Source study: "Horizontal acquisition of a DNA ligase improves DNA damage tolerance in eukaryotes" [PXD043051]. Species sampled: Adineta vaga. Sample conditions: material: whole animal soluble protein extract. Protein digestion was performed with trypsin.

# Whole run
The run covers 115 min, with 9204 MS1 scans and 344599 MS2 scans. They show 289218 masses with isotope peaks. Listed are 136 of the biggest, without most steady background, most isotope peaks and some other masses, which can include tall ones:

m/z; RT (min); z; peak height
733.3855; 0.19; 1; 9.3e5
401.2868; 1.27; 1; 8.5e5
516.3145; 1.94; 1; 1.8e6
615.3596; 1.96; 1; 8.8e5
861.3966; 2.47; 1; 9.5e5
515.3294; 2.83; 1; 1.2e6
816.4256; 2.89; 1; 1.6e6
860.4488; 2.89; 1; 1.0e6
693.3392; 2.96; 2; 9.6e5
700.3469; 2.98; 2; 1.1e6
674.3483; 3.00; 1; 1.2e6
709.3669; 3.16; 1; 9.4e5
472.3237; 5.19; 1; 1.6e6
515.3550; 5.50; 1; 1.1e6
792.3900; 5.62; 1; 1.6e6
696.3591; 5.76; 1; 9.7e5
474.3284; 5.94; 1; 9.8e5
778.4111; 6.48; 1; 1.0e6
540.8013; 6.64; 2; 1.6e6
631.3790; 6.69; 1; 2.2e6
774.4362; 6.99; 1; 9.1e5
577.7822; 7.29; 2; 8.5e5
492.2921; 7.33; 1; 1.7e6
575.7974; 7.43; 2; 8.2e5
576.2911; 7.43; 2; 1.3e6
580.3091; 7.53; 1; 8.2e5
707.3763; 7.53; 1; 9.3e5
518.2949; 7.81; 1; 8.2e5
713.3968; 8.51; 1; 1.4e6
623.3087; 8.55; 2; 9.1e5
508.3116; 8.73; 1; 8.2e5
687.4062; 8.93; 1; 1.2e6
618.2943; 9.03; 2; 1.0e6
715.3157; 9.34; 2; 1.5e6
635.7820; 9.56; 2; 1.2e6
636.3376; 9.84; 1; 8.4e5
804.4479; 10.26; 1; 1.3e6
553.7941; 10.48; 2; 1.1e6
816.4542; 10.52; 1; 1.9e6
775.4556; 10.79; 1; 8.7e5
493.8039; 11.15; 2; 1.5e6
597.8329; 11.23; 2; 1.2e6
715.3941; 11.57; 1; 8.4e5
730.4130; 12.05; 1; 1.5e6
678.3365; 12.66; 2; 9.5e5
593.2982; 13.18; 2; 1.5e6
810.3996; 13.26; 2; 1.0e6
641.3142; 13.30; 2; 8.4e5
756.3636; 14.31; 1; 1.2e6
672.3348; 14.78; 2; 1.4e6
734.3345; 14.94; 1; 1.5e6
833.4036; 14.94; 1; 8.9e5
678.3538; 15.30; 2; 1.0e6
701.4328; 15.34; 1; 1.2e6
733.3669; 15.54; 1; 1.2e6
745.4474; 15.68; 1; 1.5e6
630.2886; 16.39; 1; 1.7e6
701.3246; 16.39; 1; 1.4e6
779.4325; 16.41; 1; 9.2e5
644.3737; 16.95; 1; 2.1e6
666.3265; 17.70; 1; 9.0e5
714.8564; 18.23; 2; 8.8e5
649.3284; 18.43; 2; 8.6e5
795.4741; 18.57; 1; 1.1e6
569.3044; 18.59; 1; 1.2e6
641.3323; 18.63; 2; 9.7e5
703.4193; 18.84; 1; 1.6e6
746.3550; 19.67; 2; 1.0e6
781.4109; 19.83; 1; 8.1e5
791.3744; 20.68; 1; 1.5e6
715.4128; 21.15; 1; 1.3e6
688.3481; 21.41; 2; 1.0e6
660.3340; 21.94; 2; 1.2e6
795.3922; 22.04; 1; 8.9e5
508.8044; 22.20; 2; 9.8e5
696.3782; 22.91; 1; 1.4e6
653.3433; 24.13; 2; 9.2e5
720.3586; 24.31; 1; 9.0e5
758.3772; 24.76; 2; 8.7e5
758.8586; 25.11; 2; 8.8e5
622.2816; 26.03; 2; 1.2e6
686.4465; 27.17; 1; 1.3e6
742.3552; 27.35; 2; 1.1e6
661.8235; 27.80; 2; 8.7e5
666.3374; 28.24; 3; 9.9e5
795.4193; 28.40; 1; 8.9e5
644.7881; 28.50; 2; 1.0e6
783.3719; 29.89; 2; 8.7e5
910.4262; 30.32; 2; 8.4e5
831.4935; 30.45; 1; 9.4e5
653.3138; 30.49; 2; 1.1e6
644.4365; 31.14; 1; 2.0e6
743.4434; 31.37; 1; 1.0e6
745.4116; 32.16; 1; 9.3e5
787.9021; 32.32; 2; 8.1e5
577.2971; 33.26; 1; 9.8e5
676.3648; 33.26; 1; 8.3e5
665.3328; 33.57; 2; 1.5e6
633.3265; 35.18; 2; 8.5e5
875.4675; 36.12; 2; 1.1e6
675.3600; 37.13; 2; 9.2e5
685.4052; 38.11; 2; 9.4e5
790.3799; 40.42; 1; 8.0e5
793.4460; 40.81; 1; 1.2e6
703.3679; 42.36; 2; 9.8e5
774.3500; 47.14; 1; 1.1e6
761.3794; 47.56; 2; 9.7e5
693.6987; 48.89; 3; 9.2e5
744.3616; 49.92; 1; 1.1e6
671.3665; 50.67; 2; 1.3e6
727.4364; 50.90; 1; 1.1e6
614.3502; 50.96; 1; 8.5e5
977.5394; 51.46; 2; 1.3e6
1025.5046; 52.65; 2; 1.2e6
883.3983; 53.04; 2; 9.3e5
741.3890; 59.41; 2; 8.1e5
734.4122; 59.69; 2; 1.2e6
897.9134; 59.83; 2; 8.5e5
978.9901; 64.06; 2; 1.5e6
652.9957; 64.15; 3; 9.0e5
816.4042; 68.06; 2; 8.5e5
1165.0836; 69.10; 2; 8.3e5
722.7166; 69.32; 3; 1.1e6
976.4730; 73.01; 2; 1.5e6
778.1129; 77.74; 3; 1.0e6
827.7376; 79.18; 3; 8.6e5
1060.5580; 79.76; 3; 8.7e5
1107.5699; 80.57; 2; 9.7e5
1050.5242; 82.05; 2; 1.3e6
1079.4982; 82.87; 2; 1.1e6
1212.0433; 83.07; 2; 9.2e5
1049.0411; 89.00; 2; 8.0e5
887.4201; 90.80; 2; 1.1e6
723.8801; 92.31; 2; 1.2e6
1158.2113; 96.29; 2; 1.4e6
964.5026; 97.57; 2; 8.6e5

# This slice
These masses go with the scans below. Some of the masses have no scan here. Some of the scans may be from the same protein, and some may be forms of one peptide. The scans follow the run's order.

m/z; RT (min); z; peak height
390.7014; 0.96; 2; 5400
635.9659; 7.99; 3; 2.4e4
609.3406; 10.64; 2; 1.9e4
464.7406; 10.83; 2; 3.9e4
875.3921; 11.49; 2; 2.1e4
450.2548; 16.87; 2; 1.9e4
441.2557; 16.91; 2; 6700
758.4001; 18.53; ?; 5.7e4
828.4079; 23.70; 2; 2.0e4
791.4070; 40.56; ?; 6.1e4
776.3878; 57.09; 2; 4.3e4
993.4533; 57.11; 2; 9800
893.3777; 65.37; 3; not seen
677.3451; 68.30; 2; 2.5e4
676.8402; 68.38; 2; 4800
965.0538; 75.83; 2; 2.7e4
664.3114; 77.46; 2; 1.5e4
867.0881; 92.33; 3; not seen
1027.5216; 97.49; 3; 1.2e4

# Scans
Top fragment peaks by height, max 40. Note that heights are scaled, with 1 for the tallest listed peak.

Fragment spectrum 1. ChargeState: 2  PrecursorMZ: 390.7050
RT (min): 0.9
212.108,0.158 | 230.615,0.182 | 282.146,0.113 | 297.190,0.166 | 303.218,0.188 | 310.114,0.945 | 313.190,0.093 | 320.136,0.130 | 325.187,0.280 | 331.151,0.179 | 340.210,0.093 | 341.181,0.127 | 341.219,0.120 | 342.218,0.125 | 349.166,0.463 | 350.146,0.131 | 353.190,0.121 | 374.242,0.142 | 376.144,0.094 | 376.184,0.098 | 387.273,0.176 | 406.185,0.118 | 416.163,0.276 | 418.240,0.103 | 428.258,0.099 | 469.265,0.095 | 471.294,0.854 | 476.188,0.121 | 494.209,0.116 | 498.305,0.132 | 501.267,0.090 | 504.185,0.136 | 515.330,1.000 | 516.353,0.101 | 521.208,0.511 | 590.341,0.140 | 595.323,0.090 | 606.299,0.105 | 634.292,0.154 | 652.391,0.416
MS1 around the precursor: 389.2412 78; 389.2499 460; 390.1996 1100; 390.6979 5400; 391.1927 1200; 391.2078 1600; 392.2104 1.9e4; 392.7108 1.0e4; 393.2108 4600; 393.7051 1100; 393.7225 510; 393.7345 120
Assignment: DGHPNIK
Probability: 0.85
From: Uncharacterized protein (IZO911_LOCUS9006, A0A813V4W3, Adineta steineri)
Explained peaks: b3 310.114, internal PNI 325.187, y3 374.242, internal GHPN 406.185, y4 471.294, b5-NH3 504.185, b5 521.208, a6 606.299, b6 634.292

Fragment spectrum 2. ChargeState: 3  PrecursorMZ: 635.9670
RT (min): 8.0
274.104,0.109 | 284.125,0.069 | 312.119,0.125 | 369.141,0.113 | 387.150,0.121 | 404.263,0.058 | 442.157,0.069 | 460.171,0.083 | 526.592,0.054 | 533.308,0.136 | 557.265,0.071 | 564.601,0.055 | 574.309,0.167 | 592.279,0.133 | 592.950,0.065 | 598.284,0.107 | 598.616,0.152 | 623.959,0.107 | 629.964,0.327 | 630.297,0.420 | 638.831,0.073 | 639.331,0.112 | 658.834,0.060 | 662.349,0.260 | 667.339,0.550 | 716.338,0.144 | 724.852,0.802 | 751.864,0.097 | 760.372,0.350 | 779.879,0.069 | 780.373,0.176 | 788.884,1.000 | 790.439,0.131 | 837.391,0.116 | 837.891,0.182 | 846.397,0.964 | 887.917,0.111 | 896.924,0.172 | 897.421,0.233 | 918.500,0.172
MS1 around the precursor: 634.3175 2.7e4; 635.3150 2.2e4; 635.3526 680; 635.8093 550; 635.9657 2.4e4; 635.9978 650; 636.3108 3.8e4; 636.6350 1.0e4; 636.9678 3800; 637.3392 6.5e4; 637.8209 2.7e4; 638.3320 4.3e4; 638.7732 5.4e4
Assignment: AT[Formyl]DAADGETQQKEETKR
Probability: 0.50
Not ruled out: [Formyl]-ATDAADGETQQKEETKR (confidence 0.35)
These differ only in where the modification sits.
From: Dynein light chain (EDS130_LOCUS6120, A0A813UEE4, Adineta ricciae)
Explained peaks, assuming the first: b4-H2O 369.141, b4 387.150, y3 404.263, y4 533.308, y9^2+ 574.309, p-H2O^3+ 629.964, p-NH3^3+ 630.297, y10^2+ 638.831, y10^2+ M+1 639.331, y11-NH3^2+ 658.834, y5 662.349, y11^2+ 667.339, y12-NH3^2+ 716.338, y12^2+ 724.852, y13-NH3^2+ 751.864, y13^2+ 760.372, y6 790.439, y7 918.500

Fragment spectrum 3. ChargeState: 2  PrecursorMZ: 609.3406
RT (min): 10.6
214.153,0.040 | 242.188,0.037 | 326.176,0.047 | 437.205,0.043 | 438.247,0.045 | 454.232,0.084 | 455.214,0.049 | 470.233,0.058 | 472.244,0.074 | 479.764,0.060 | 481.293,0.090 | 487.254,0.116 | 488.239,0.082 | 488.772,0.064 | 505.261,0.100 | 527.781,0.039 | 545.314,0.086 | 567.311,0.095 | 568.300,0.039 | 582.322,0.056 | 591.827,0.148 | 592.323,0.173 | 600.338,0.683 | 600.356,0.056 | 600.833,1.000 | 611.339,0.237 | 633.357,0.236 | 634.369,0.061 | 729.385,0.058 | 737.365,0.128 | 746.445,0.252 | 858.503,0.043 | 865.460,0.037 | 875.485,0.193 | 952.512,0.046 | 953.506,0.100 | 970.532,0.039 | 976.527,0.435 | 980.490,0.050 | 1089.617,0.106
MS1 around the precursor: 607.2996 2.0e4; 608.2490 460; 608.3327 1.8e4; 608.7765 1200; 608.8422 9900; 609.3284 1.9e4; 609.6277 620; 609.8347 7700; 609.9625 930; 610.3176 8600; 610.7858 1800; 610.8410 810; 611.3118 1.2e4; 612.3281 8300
Assignment: QITELKQETK
Probability: 0.99
From: Uncharacterized protein (IZO911_LOCUS9006, A0A813V4W3, Adineta steineri)
Explained peaks: a2 214.153, internal LK 242.188, b3-NH3 326.176, y7^2+ 438.247, b4-H2O 454.232, b4-NH3 455.214, b4 472.244, y8-H2O^2+ 479.764, y4-H2O 487.254, y4-NH3 488.239, y8^2+ 488.772, y4 505.261, b9-NH3^2+ 527.781, y9^2+ 545.314, b5-H2O 567.311, b5-NH3 568.300, p-H2O^2+ 600.338, p-NH3^2+ 600.833, y5 633.357, y6 746.445, y7 875.485, b8-H2O 952.512, b8-NH3 953.506, b8 970.532, y8 976.527, y9 1089.617

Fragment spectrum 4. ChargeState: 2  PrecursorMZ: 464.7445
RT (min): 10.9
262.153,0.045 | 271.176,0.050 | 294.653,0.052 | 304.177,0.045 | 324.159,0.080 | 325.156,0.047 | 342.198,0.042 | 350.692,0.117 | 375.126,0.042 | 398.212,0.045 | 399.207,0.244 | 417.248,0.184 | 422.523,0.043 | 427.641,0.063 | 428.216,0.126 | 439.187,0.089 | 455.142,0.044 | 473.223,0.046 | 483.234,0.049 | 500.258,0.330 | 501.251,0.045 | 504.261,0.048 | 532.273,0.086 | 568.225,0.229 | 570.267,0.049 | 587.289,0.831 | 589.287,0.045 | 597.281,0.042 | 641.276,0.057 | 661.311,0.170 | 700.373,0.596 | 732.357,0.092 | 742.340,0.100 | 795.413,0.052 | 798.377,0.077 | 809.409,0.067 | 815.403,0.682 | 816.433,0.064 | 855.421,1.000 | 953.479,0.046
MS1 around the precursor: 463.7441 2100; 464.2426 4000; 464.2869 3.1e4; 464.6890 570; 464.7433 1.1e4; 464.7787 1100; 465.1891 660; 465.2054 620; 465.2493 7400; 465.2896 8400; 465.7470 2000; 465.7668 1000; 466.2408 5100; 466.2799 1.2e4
Assignment: LDLSTHSR
Probability: 0.95
From: Uncharacterized protein (IZO911_LOCUS9006, A0A813V4W3, Adineta steineri)
Explained peaks: y2 262.153, b3 342.198, y6^2+ 350.692, y3 399.207, y4-NH3 483.234, y4 500.258, y5-NH3 570.267, y5 587.289, y6 700.373, y7-NH3 798.377, y7 815.403

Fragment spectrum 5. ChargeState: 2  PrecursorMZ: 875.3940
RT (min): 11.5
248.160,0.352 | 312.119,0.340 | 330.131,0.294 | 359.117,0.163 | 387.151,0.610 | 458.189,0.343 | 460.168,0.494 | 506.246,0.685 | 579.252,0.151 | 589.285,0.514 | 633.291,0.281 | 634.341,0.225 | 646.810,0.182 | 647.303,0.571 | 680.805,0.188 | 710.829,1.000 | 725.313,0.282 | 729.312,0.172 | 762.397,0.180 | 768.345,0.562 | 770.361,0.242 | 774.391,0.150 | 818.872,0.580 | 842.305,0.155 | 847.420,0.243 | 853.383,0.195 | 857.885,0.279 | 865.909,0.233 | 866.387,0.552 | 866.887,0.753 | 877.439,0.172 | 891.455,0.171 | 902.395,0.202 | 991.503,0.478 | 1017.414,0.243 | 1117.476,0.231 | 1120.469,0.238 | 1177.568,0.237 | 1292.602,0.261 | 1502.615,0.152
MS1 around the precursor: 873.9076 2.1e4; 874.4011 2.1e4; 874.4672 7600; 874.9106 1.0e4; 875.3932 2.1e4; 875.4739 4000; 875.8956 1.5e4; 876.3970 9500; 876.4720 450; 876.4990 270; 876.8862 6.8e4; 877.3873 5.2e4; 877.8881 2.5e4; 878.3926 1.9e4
Assignment: [Formyl]-ATDAADGETQQKEETK
Probability: 0.55
Not ruled out: AT[Formyl]DAADGETQQKEETK (confidence 0.30)
These differ only in where the modification sits.
From: Dynein light chain (EDS130_LOCUS6120, A0A813UEE4, Adineta ricciae)
Explained peaks, assuming the first: y2 248.160, b4 387.151, b5 458.189, y4 506.246, y10^2+ 589.285, y5 634.341, y11^2+ 646.810, y6 762.397, b9-H2O 842.305, p-H2O^2+ 866.387, p-NH3^2+ 866.887, y8 991.503, y10 1177.568, y11 1292.602, b14 1502.615

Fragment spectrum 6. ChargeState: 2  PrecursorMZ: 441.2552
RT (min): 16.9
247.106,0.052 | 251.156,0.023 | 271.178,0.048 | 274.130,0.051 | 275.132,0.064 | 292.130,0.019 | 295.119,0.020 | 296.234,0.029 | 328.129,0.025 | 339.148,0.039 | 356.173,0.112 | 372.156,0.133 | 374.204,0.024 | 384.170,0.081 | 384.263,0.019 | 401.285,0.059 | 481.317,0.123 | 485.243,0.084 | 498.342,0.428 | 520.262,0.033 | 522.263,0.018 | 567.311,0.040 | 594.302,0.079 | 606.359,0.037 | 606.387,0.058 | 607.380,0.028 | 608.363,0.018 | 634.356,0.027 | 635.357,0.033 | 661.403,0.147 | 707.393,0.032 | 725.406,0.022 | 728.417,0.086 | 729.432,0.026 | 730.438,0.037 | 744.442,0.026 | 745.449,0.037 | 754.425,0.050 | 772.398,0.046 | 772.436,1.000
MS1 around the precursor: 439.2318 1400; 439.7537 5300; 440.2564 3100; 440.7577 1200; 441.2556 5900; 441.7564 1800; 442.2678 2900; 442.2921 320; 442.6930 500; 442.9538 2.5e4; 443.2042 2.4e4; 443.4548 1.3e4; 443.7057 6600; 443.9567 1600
Assignment: HT[Dehydrated]YPLIR
Probability: 0.90
From: Dynein light chain (EDS130_LOCUS6120, A0A813UEE4, Adineta ricciae)
Explained peaks: y2-NH3 271.178, a3 356.173, b3 384.170, y3-NH3 384.263, y3 401.285, y4-NH3 481.317, y4 498.342, b5 594.302, y5 661.403, b6 707.393, y6 744.442

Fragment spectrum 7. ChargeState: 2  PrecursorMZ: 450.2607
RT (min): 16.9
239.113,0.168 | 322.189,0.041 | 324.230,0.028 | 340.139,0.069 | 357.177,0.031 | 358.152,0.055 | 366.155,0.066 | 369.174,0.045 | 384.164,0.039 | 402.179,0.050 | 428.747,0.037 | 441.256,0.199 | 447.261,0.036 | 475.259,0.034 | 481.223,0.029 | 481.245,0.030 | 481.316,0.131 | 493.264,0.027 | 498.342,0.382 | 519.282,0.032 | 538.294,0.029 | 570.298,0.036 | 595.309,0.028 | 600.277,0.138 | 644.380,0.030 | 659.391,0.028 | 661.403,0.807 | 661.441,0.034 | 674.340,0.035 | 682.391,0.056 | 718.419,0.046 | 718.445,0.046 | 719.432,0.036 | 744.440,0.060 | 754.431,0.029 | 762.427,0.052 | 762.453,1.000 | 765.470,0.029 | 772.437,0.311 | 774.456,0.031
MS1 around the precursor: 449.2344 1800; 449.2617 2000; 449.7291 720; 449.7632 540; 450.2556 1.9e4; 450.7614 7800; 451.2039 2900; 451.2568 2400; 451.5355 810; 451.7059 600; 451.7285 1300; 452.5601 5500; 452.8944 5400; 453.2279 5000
Compared with scan 6, the neutral mass is about 18.01 Da heavier. Recurring here: that scan's y4 and y5. Moved by the same mass: scan 6's b3 to 402.179, y6 to 762.453.
Assignment: HTYPLIR
Probability: 0.90
From: Dynein light chain (EDS130_LOCUS6120, A0A813UEE4, Adineta ricciae)
Explained peaks: b2 239.113, internal PLI 324.230, b3-H2O 384.164, b3 402.179, p-H2O^2+ 441.256, internal TYPL 475.259, b4-H2O 481.223, y4-NH3 481.316, y4 498.342, y5-NH3 644.380, y5 661.403, y6-H2O 744.440, y6 762.453

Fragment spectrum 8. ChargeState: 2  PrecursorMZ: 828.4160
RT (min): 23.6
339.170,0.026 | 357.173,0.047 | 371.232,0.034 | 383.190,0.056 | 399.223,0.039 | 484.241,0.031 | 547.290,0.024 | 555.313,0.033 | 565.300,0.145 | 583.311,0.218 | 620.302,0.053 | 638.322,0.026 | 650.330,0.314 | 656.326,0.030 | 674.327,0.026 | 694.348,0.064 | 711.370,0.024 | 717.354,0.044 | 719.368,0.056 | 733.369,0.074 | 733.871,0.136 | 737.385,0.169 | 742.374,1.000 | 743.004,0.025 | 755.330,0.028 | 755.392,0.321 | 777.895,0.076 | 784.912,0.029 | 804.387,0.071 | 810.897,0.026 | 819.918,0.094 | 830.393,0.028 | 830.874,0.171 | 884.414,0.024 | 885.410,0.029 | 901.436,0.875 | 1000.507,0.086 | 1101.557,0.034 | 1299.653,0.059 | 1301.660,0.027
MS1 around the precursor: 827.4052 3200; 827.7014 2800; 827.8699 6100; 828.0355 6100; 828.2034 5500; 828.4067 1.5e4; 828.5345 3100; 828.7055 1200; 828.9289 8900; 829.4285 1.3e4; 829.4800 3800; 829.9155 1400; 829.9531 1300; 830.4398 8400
Assignment: TAPSPTTVPSGPTNNSK
Probability: 0.98
From: a variant or close relative of Uncharacterized protein (IZO911_LOCUS9006, A0A813V4W3, Adineta steineri)
Explained peaks: b4-H2O 339.170, b4 357.173, internal PSPT 383.190, internal PTTV 399.223, internal PSPTT 484.241, internal PSPTTV 583.311, b7-H2O 638.322, y13^2+ 650.330, b7 656.326, y7 717.354, y15-H2O^2+ 733.369, b8-H2O 737.385, y15^2+ 742.374, b8 755.392, y16^2+ 777.895, y8 804.387, y9-NH3 884.414, y9 901.436, y10 1000.507, y11 1101.557, y13 1299.653

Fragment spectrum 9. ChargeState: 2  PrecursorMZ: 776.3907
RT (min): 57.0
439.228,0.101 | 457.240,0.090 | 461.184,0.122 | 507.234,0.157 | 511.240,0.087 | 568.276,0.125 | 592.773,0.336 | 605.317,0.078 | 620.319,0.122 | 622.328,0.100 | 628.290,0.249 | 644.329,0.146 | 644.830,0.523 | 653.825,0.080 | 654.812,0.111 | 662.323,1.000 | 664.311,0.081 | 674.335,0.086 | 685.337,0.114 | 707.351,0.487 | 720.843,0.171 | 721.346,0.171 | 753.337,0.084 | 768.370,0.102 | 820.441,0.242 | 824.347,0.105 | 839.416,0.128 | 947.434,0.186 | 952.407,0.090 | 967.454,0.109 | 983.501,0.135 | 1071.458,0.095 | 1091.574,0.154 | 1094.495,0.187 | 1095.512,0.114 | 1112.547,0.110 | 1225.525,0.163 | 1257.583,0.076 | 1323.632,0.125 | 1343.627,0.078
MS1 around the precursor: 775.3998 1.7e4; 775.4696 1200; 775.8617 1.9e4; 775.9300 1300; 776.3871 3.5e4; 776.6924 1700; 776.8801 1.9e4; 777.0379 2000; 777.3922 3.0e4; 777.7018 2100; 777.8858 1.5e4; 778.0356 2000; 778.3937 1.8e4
Assignment: LNPNEYLSITAC[Carbamidomethyl]R at M+1
Probability: 0.85
Explained peaks: b4 439.228, y4 507.234, b5 568.276, y5 620.319, y11^2+ 662.323, y6 707.351, y7 820.441, y8 983.501, y9-NH3 1095.512, y9 1112.547, y11 1323.632

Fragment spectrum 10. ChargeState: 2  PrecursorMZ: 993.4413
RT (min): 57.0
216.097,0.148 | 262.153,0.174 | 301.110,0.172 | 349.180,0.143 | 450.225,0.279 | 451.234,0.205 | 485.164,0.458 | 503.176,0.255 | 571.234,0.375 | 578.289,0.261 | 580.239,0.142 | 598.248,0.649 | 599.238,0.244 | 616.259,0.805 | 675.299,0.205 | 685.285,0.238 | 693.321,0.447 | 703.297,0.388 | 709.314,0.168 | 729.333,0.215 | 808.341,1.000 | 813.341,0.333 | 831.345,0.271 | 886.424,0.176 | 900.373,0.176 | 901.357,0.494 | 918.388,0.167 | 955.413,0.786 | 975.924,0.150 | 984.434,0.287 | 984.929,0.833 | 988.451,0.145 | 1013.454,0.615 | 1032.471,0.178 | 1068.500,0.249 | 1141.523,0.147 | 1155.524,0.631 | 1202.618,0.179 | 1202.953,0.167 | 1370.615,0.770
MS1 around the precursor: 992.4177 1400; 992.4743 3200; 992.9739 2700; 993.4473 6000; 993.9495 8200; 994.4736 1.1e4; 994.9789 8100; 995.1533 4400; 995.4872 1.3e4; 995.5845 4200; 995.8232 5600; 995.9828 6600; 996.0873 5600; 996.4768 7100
Assignment: DGENSLSQSLFDDQTSSR
Probability: 0.99
From: Uncharacterized protein (IZO911_LOCUS9006, A0A813V4W3, Adineta steineri)
Explained peaks: internal SQ 216.097, y2 262.153, y3 349.180, y4 450.225, b5-H2O 485.164, b5 503.176, y5 578.289, b6-H2O 598.248, b6-NH3 599.238, b6 616.259, y6-H2O 675.299, b7-H2O 685.285, y6 693.321, b7 703.297, y7 808.341, b8-H2O 813.341, b8 831.345, b9-H2O 900.373, b9-NH3 901.357, b9 918.388, y8 955.413, p-H2O^2+ 984.434, p-NH3^2+ 984.929, b10-H2O 1013.454, y9 1068.500, y10 1155.524, y12 1370.615

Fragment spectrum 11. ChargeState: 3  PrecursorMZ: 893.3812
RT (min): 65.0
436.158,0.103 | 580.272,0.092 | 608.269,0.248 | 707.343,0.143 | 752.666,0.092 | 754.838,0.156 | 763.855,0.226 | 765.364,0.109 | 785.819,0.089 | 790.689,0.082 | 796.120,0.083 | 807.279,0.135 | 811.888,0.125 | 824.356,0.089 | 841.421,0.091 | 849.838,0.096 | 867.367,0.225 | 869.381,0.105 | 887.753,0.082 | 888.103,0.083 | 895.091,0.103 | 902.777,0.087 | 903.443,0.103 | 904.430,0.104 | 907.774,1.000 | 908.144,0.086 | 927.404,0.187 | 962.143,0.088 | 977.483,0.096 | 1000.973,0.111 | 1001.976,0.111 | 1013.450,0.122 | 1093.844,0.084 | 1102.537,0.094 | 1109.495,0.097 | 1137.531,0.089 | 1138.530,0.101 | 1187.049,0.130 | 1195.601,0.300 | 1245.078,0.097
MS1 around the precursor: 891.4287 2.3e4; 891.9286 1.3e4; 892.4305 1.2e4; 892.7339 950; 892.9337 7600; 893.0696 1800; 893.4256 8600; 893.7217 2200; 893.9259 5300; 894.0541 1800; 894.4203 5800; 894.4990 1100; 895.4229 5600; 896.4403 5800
Assignment: TSDMNEEIKTEC[Carbamidomethyl]MELC[Carbamidomethyl]VTAC[Carbamidomethyl]EK
Probability: 0.90
From: a variant or close relative of Dynein light chain (EDS130_LOCUS6120, A0A813UEE4, Adineta ricciae)
Explained peaks: y5 608.269, y6 707.343, b7 807.279, b14^2+ 849.838, y7 867.367, y15-H2O^2+ 927.404, y9 1109.495

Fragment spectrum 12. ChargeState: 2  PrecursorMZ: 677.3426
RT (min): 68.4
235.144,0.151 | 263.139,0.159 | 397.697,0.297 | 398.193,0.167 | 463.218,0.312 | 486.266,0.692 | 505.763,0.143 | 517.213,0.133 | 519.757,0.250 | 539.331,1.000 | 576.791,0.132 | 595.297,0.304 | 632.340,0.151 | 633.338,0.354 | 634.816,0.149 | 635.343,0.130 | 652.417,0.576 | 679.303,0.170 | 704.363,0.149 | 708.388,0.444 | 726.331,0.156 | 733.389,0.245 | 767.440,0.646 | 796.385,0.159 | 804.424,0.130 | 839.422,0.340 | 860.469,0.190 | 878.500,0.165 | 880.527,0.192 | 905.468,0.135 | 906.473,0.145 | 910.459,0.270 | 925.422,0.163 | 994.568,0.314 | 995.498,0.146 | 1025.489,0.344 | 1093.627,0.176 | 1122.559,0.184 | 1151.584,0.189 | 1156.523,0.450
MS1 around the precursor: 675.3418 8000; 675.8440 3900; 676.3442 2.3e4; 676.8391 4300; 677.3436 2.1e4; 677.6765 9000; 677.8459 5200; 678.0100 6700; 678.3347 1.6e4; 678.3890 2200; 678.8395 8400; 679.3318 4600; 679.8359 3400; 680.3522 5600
Assignment: MVDFNLFPQNK at M+1
Probability: 0.85
From: Type VII secretion system protein EssD-like domain-containing protein (OKA104_LOCUS35740, A0A819UX47, Adineta steineri)
Explained peaks: y4 486.266, y5 633.338, y7 860.469, y9 1122.559

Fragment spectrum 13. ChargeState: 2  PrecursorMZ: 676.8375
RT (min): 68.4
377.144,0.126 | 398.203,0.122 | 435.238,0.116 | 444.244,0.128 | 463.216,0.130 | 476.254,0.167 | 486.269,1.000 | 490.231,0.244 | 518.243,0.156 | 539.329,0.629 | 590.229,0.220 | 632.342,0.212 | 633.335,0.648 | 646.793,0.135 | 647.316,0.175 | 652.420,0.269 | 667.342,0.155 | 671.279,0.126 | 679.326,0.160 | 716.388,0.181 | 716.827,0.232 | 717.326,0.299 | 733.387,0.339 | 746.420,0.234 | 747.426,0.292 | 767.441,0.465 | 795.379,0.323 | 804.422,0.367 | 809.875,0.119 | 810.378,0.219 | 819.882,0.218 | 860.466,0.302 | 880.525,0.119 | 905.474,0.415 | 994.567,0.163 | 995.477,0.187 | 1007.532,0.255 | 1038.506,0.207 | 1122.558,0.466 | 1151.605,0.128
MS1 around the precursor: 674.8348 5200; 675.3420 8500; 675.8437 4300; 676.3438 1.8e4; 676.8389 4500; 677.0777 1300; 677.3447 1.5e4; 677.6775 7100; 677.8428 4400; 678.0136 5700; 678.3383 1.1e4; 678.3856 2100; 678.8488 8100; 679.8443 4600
Assignment: MVDFNLFPQNK
Probability: 0.99
From: Type VII secretion system protein EssD-like domain-containing protein (OKA104_LOCUS35740, A0A819UX47, Adineta steineri)
Explained peaks: internal DFN 377.144, y4 486.269, internal DFNL 490.231, b5-NH3 590.229, y5 633.335, y6 746.420, y7 860.466, y8 1007.532, y9 1122.558

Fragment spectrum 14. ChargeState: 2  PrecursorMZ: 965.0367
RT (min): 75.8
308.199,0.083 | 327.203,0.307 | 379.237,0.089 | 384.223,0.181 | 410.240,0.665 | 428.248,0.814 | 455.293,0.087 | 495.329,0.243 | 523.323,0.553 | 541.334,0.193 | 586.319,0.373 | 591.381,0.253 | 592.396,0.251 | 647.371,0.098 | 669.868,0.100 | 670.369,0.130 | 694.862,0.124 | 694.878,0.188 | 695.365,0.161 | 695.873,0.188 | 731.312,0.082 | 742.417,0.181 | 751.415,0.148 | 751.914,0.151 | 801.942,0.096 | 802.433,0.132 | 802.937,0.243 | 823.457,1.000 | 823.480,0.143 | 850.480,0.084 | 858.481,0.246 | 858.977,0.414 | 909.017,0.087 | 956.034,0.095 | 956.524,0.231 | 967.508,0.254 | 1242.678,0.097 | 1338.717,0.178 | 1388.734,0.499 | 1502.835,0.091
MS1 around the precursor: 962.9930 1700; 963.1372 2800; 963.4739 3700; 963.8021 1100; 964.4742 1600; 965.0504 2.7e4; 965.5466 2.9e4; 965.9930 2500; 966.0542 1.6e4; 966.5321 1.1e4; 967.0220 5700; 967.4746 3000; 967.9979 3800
Assignment: NVLTLPIC[Carbamidomethyl]YLRPNIDK
Probability: 0.90
From: Uncharacterized protein (IZO911_LOCUS9006, A0A813V4W3, Adineta steineri)
Explained peaks: b3 327.203, b4-H2O 410.240, b4 428.248, b5-H2O 523.323, b5 541.334, y5 586.319, y11^2+ 694.878, y6 742.417, y12^2+ 751.415, y12^2+ M+1 751.914, y13^2+ 801.942, y14^2+ 858.481, y14^2+ M+1 858.977, p-H2O^2+ 956.034, p-NH3^2+ 956.524, y11 1388.734

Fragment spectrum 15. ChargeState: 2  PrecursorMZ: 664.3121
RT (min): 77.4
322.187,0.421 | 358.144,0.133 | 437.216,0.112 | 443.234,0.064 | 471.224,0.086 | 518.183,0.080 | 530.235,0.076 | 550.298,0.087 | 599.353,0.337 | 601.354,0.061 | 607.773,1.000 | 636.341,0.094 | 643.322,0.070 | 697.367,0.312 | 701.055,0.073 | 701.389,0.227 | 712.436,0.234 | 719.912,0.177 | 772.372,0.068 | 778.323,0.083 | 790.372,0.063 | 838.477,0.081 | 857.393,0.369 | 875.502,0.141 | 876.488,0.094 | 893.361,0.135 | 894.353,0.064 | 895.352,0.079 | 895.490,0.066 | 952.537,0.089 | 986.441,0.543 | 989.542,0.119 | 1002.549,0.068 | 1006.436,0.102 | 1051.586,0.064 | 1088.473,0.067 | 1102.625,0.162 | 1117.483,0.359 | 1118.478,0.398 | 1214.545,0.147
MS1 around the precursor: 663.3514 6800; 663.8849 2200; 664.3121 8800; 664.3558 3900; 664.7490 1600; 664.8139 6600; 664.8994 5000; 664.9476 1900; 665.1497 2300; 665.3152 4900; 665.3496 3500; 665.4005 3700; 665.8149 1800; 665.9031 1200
Assignment: IPMEC[Carbamidomethyl]FLDFR
Probability: 0.99
From: Uncharacterized protein (IZO911_LOCUS9006, A0A813V4W3, Adineta steineri)
Explained peaks: y2 322.187, internal PME 358.144, y3 437.216, a4 443.234, b4 471.224, y4 550.298, y9^2+ 607.773, y5 697.367, b6 778.323, y6 857.393, y7 986.441, b8 1006.436, y8 1117.483, y8 M+1 1118.478, y9 1214.545

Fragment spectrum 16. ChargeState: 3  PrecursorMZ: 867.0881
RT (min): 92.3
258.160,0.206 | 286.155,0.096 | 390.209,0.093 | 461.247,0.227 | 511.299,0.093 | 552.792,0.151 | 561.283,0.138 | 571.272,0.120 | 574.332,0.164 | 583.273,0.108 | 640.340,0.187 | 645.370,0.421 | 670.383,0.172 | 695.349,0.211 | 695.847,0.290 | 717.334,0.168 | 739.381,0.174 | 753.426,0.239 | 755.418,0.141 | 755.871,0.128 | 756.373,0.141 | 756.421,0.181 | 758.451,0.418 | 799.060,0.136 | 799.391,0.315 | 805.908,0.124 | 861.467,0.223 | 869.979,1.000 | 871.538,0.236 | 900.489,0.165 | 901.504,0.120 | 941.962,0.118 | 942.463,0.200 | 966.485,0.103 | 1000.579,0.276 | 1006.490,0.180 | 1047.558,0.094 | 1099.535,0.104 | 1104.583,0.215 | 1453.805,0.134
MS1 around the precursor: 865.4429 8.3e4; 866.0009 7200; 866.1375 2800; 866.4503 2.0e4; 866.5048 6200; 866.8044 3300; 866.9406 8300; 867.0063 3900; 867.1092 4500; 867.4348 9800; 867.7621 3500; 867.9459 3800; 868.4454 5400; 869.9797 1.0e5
Assignment: FGPTWQC[Carbamidomethyl]IVGEGYGFFIEHQVK
Probability: 0.90
From: Dynein light chain (EDS130_LOCUS6120, A0A813UEE4, Adineta ricciae)
Explained peaks: y4 511.299, y9^2+ 552.792, b5-H2O 571.272, y5 640.340, b6 717.334, y6 753.426, y13^2+ 755.871, y13^2+ M+1 756.373, y20^3+ 799.060, y20^3+ M+1 799.391, y7 900.489, y16^2+ 941.962, y16^2+ M+1 942.463, y8 1047.558, y9 1104.583

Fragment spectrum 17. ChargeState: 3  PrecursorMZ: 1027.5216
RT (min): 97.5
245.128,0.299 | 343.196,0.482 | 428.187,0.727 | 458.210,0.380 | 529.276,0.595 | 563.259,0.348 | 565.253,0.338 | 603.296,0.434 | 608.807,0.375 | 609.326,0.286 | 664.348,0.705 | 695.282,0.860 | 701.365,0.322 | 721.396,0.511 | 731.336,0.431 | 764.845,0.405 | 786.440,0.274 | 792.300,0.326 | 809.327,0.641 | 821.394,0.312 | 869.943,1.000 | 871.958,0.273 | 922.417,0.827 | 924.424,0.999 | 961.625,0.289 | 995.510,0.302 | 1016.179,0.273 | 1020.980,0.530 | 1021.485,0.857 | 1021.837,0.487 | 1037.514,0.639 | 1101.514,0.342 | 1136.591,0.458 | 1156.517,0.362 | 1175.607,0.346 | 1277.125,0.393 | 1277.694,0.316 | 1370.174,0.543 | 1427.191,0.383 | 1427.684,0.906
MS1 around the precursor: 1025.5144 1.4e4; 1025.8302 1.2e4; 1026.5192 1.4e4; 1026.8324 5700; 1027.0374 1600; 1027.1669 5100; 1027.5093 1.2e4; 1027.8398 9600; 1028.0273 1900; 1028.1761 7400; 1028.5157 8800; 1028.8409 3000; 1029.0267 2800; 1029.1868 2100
Assignment: VKDWSDQEILLLLEGLEMYKDDWNK
Probability: 0.90
From: a variant or close relative of Uncharacterized protein (IZO911_LOCUS9006, A0A813V4W3, Adineta steineri)
Explained peaks: b3 343.196, b4 529.276, b11^2+ 664.348, b6 731.336, p-NH3^3+ 1021.837, b9 1101.514, y19^2+ 1175.607, y23^2+ 1427.191, y23^2+ M+1 1427.684

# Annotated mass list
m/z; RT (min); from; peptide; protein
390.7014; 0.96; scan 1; DGHPNIK; Uncharacterized protein (A0A813V4W3)
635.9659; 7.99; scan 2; AT[Formyl]DAADGETQQKEETKR (site uncertain); Dynein light chain (A0A813UEE4)
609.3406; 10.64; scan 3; QITELKQETK; Uncharacterized protein (A0A813V4W3)
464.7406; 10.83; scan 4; LDLSTHSR; Uncharacterized protein (A0A813V4W3)
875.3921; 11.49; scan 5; [Formyl]-ATDAADGETQQKEETK (site uncertain); Dynein light chain (A0A813UEE4)
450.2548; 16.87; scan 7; HTYPLIR; Dynein light chain (A0A813UEE4)
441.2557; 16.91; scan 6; HT[Dehydrated]YPLIR; Dynein light chain (A0A813UEE4)
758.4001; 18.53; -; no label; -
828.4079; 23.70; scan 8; TAPSPTTVPSGPTNNSK; a variant or close relative of Uncharacterized protein (A0A813V4W3)
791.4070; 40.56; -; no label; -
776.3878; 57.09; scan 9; LNPNEYLSITAC[Carbamidomethyl]R at M+1; -
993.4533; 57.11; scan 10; DGENSLSQSLFDDQTSSR; Uncharacterized protein (A0A813V4W3)
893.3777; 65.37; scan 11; TSDMNEEIKTEC[Carbamidomethyl]MELC[Carbamidomethyl]VTAC[Carbamidomethyl]EK; a variant or close relative of Dynein light chain (A0A813UEE4)
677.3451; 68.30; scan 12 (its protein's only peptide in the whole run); MVDFNLFPQNK at M+1; Type VII secretion system protein EssD-like domain-containing protein (A0A819UX47) (rests on one peptide)
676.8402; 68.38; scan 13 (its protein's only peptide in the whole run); MVDFNLFPQNK; Type VII secretion system protein EssD-like domain-containing protein (A0A819UX47) (rests on one peptide)
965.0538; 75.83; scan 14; NVLTLPIC[Carbamidomethyl]YLRPNIDK; Uncharacterized protein (A0A813V4W3)
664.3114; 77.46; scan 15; IPMEC[Carbamidomethyl]FLDFR; Uncharacterized protein (A0A813V4W3)
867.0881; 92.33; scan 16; FGPTWQC[Carbamidomethyl]IVGEGYGFFIEHQVK; Dynein light chain (A0A813UEE4)
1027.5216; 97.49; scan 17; VKDWSDQEILLLLEGLEMYKDDWNK; a variant or close relative of Uncharacterized protein (A0A813V4W3)

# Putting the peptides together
- Scans 1, 3, 4, 8, 10, 14, 15 and 17: 8 peptides of Uncharacterized protein (IZO911_LOCUS9006, A0A813V4W3, Adineta steineri) or of its close relatives.
- Scans 2, 5, 6, 7, 11 and 16: 5 peptides of Dynein light chain (EDS130_LOCUS6120, A0A813UEE4, Adineta ricciae) or of its close relatives.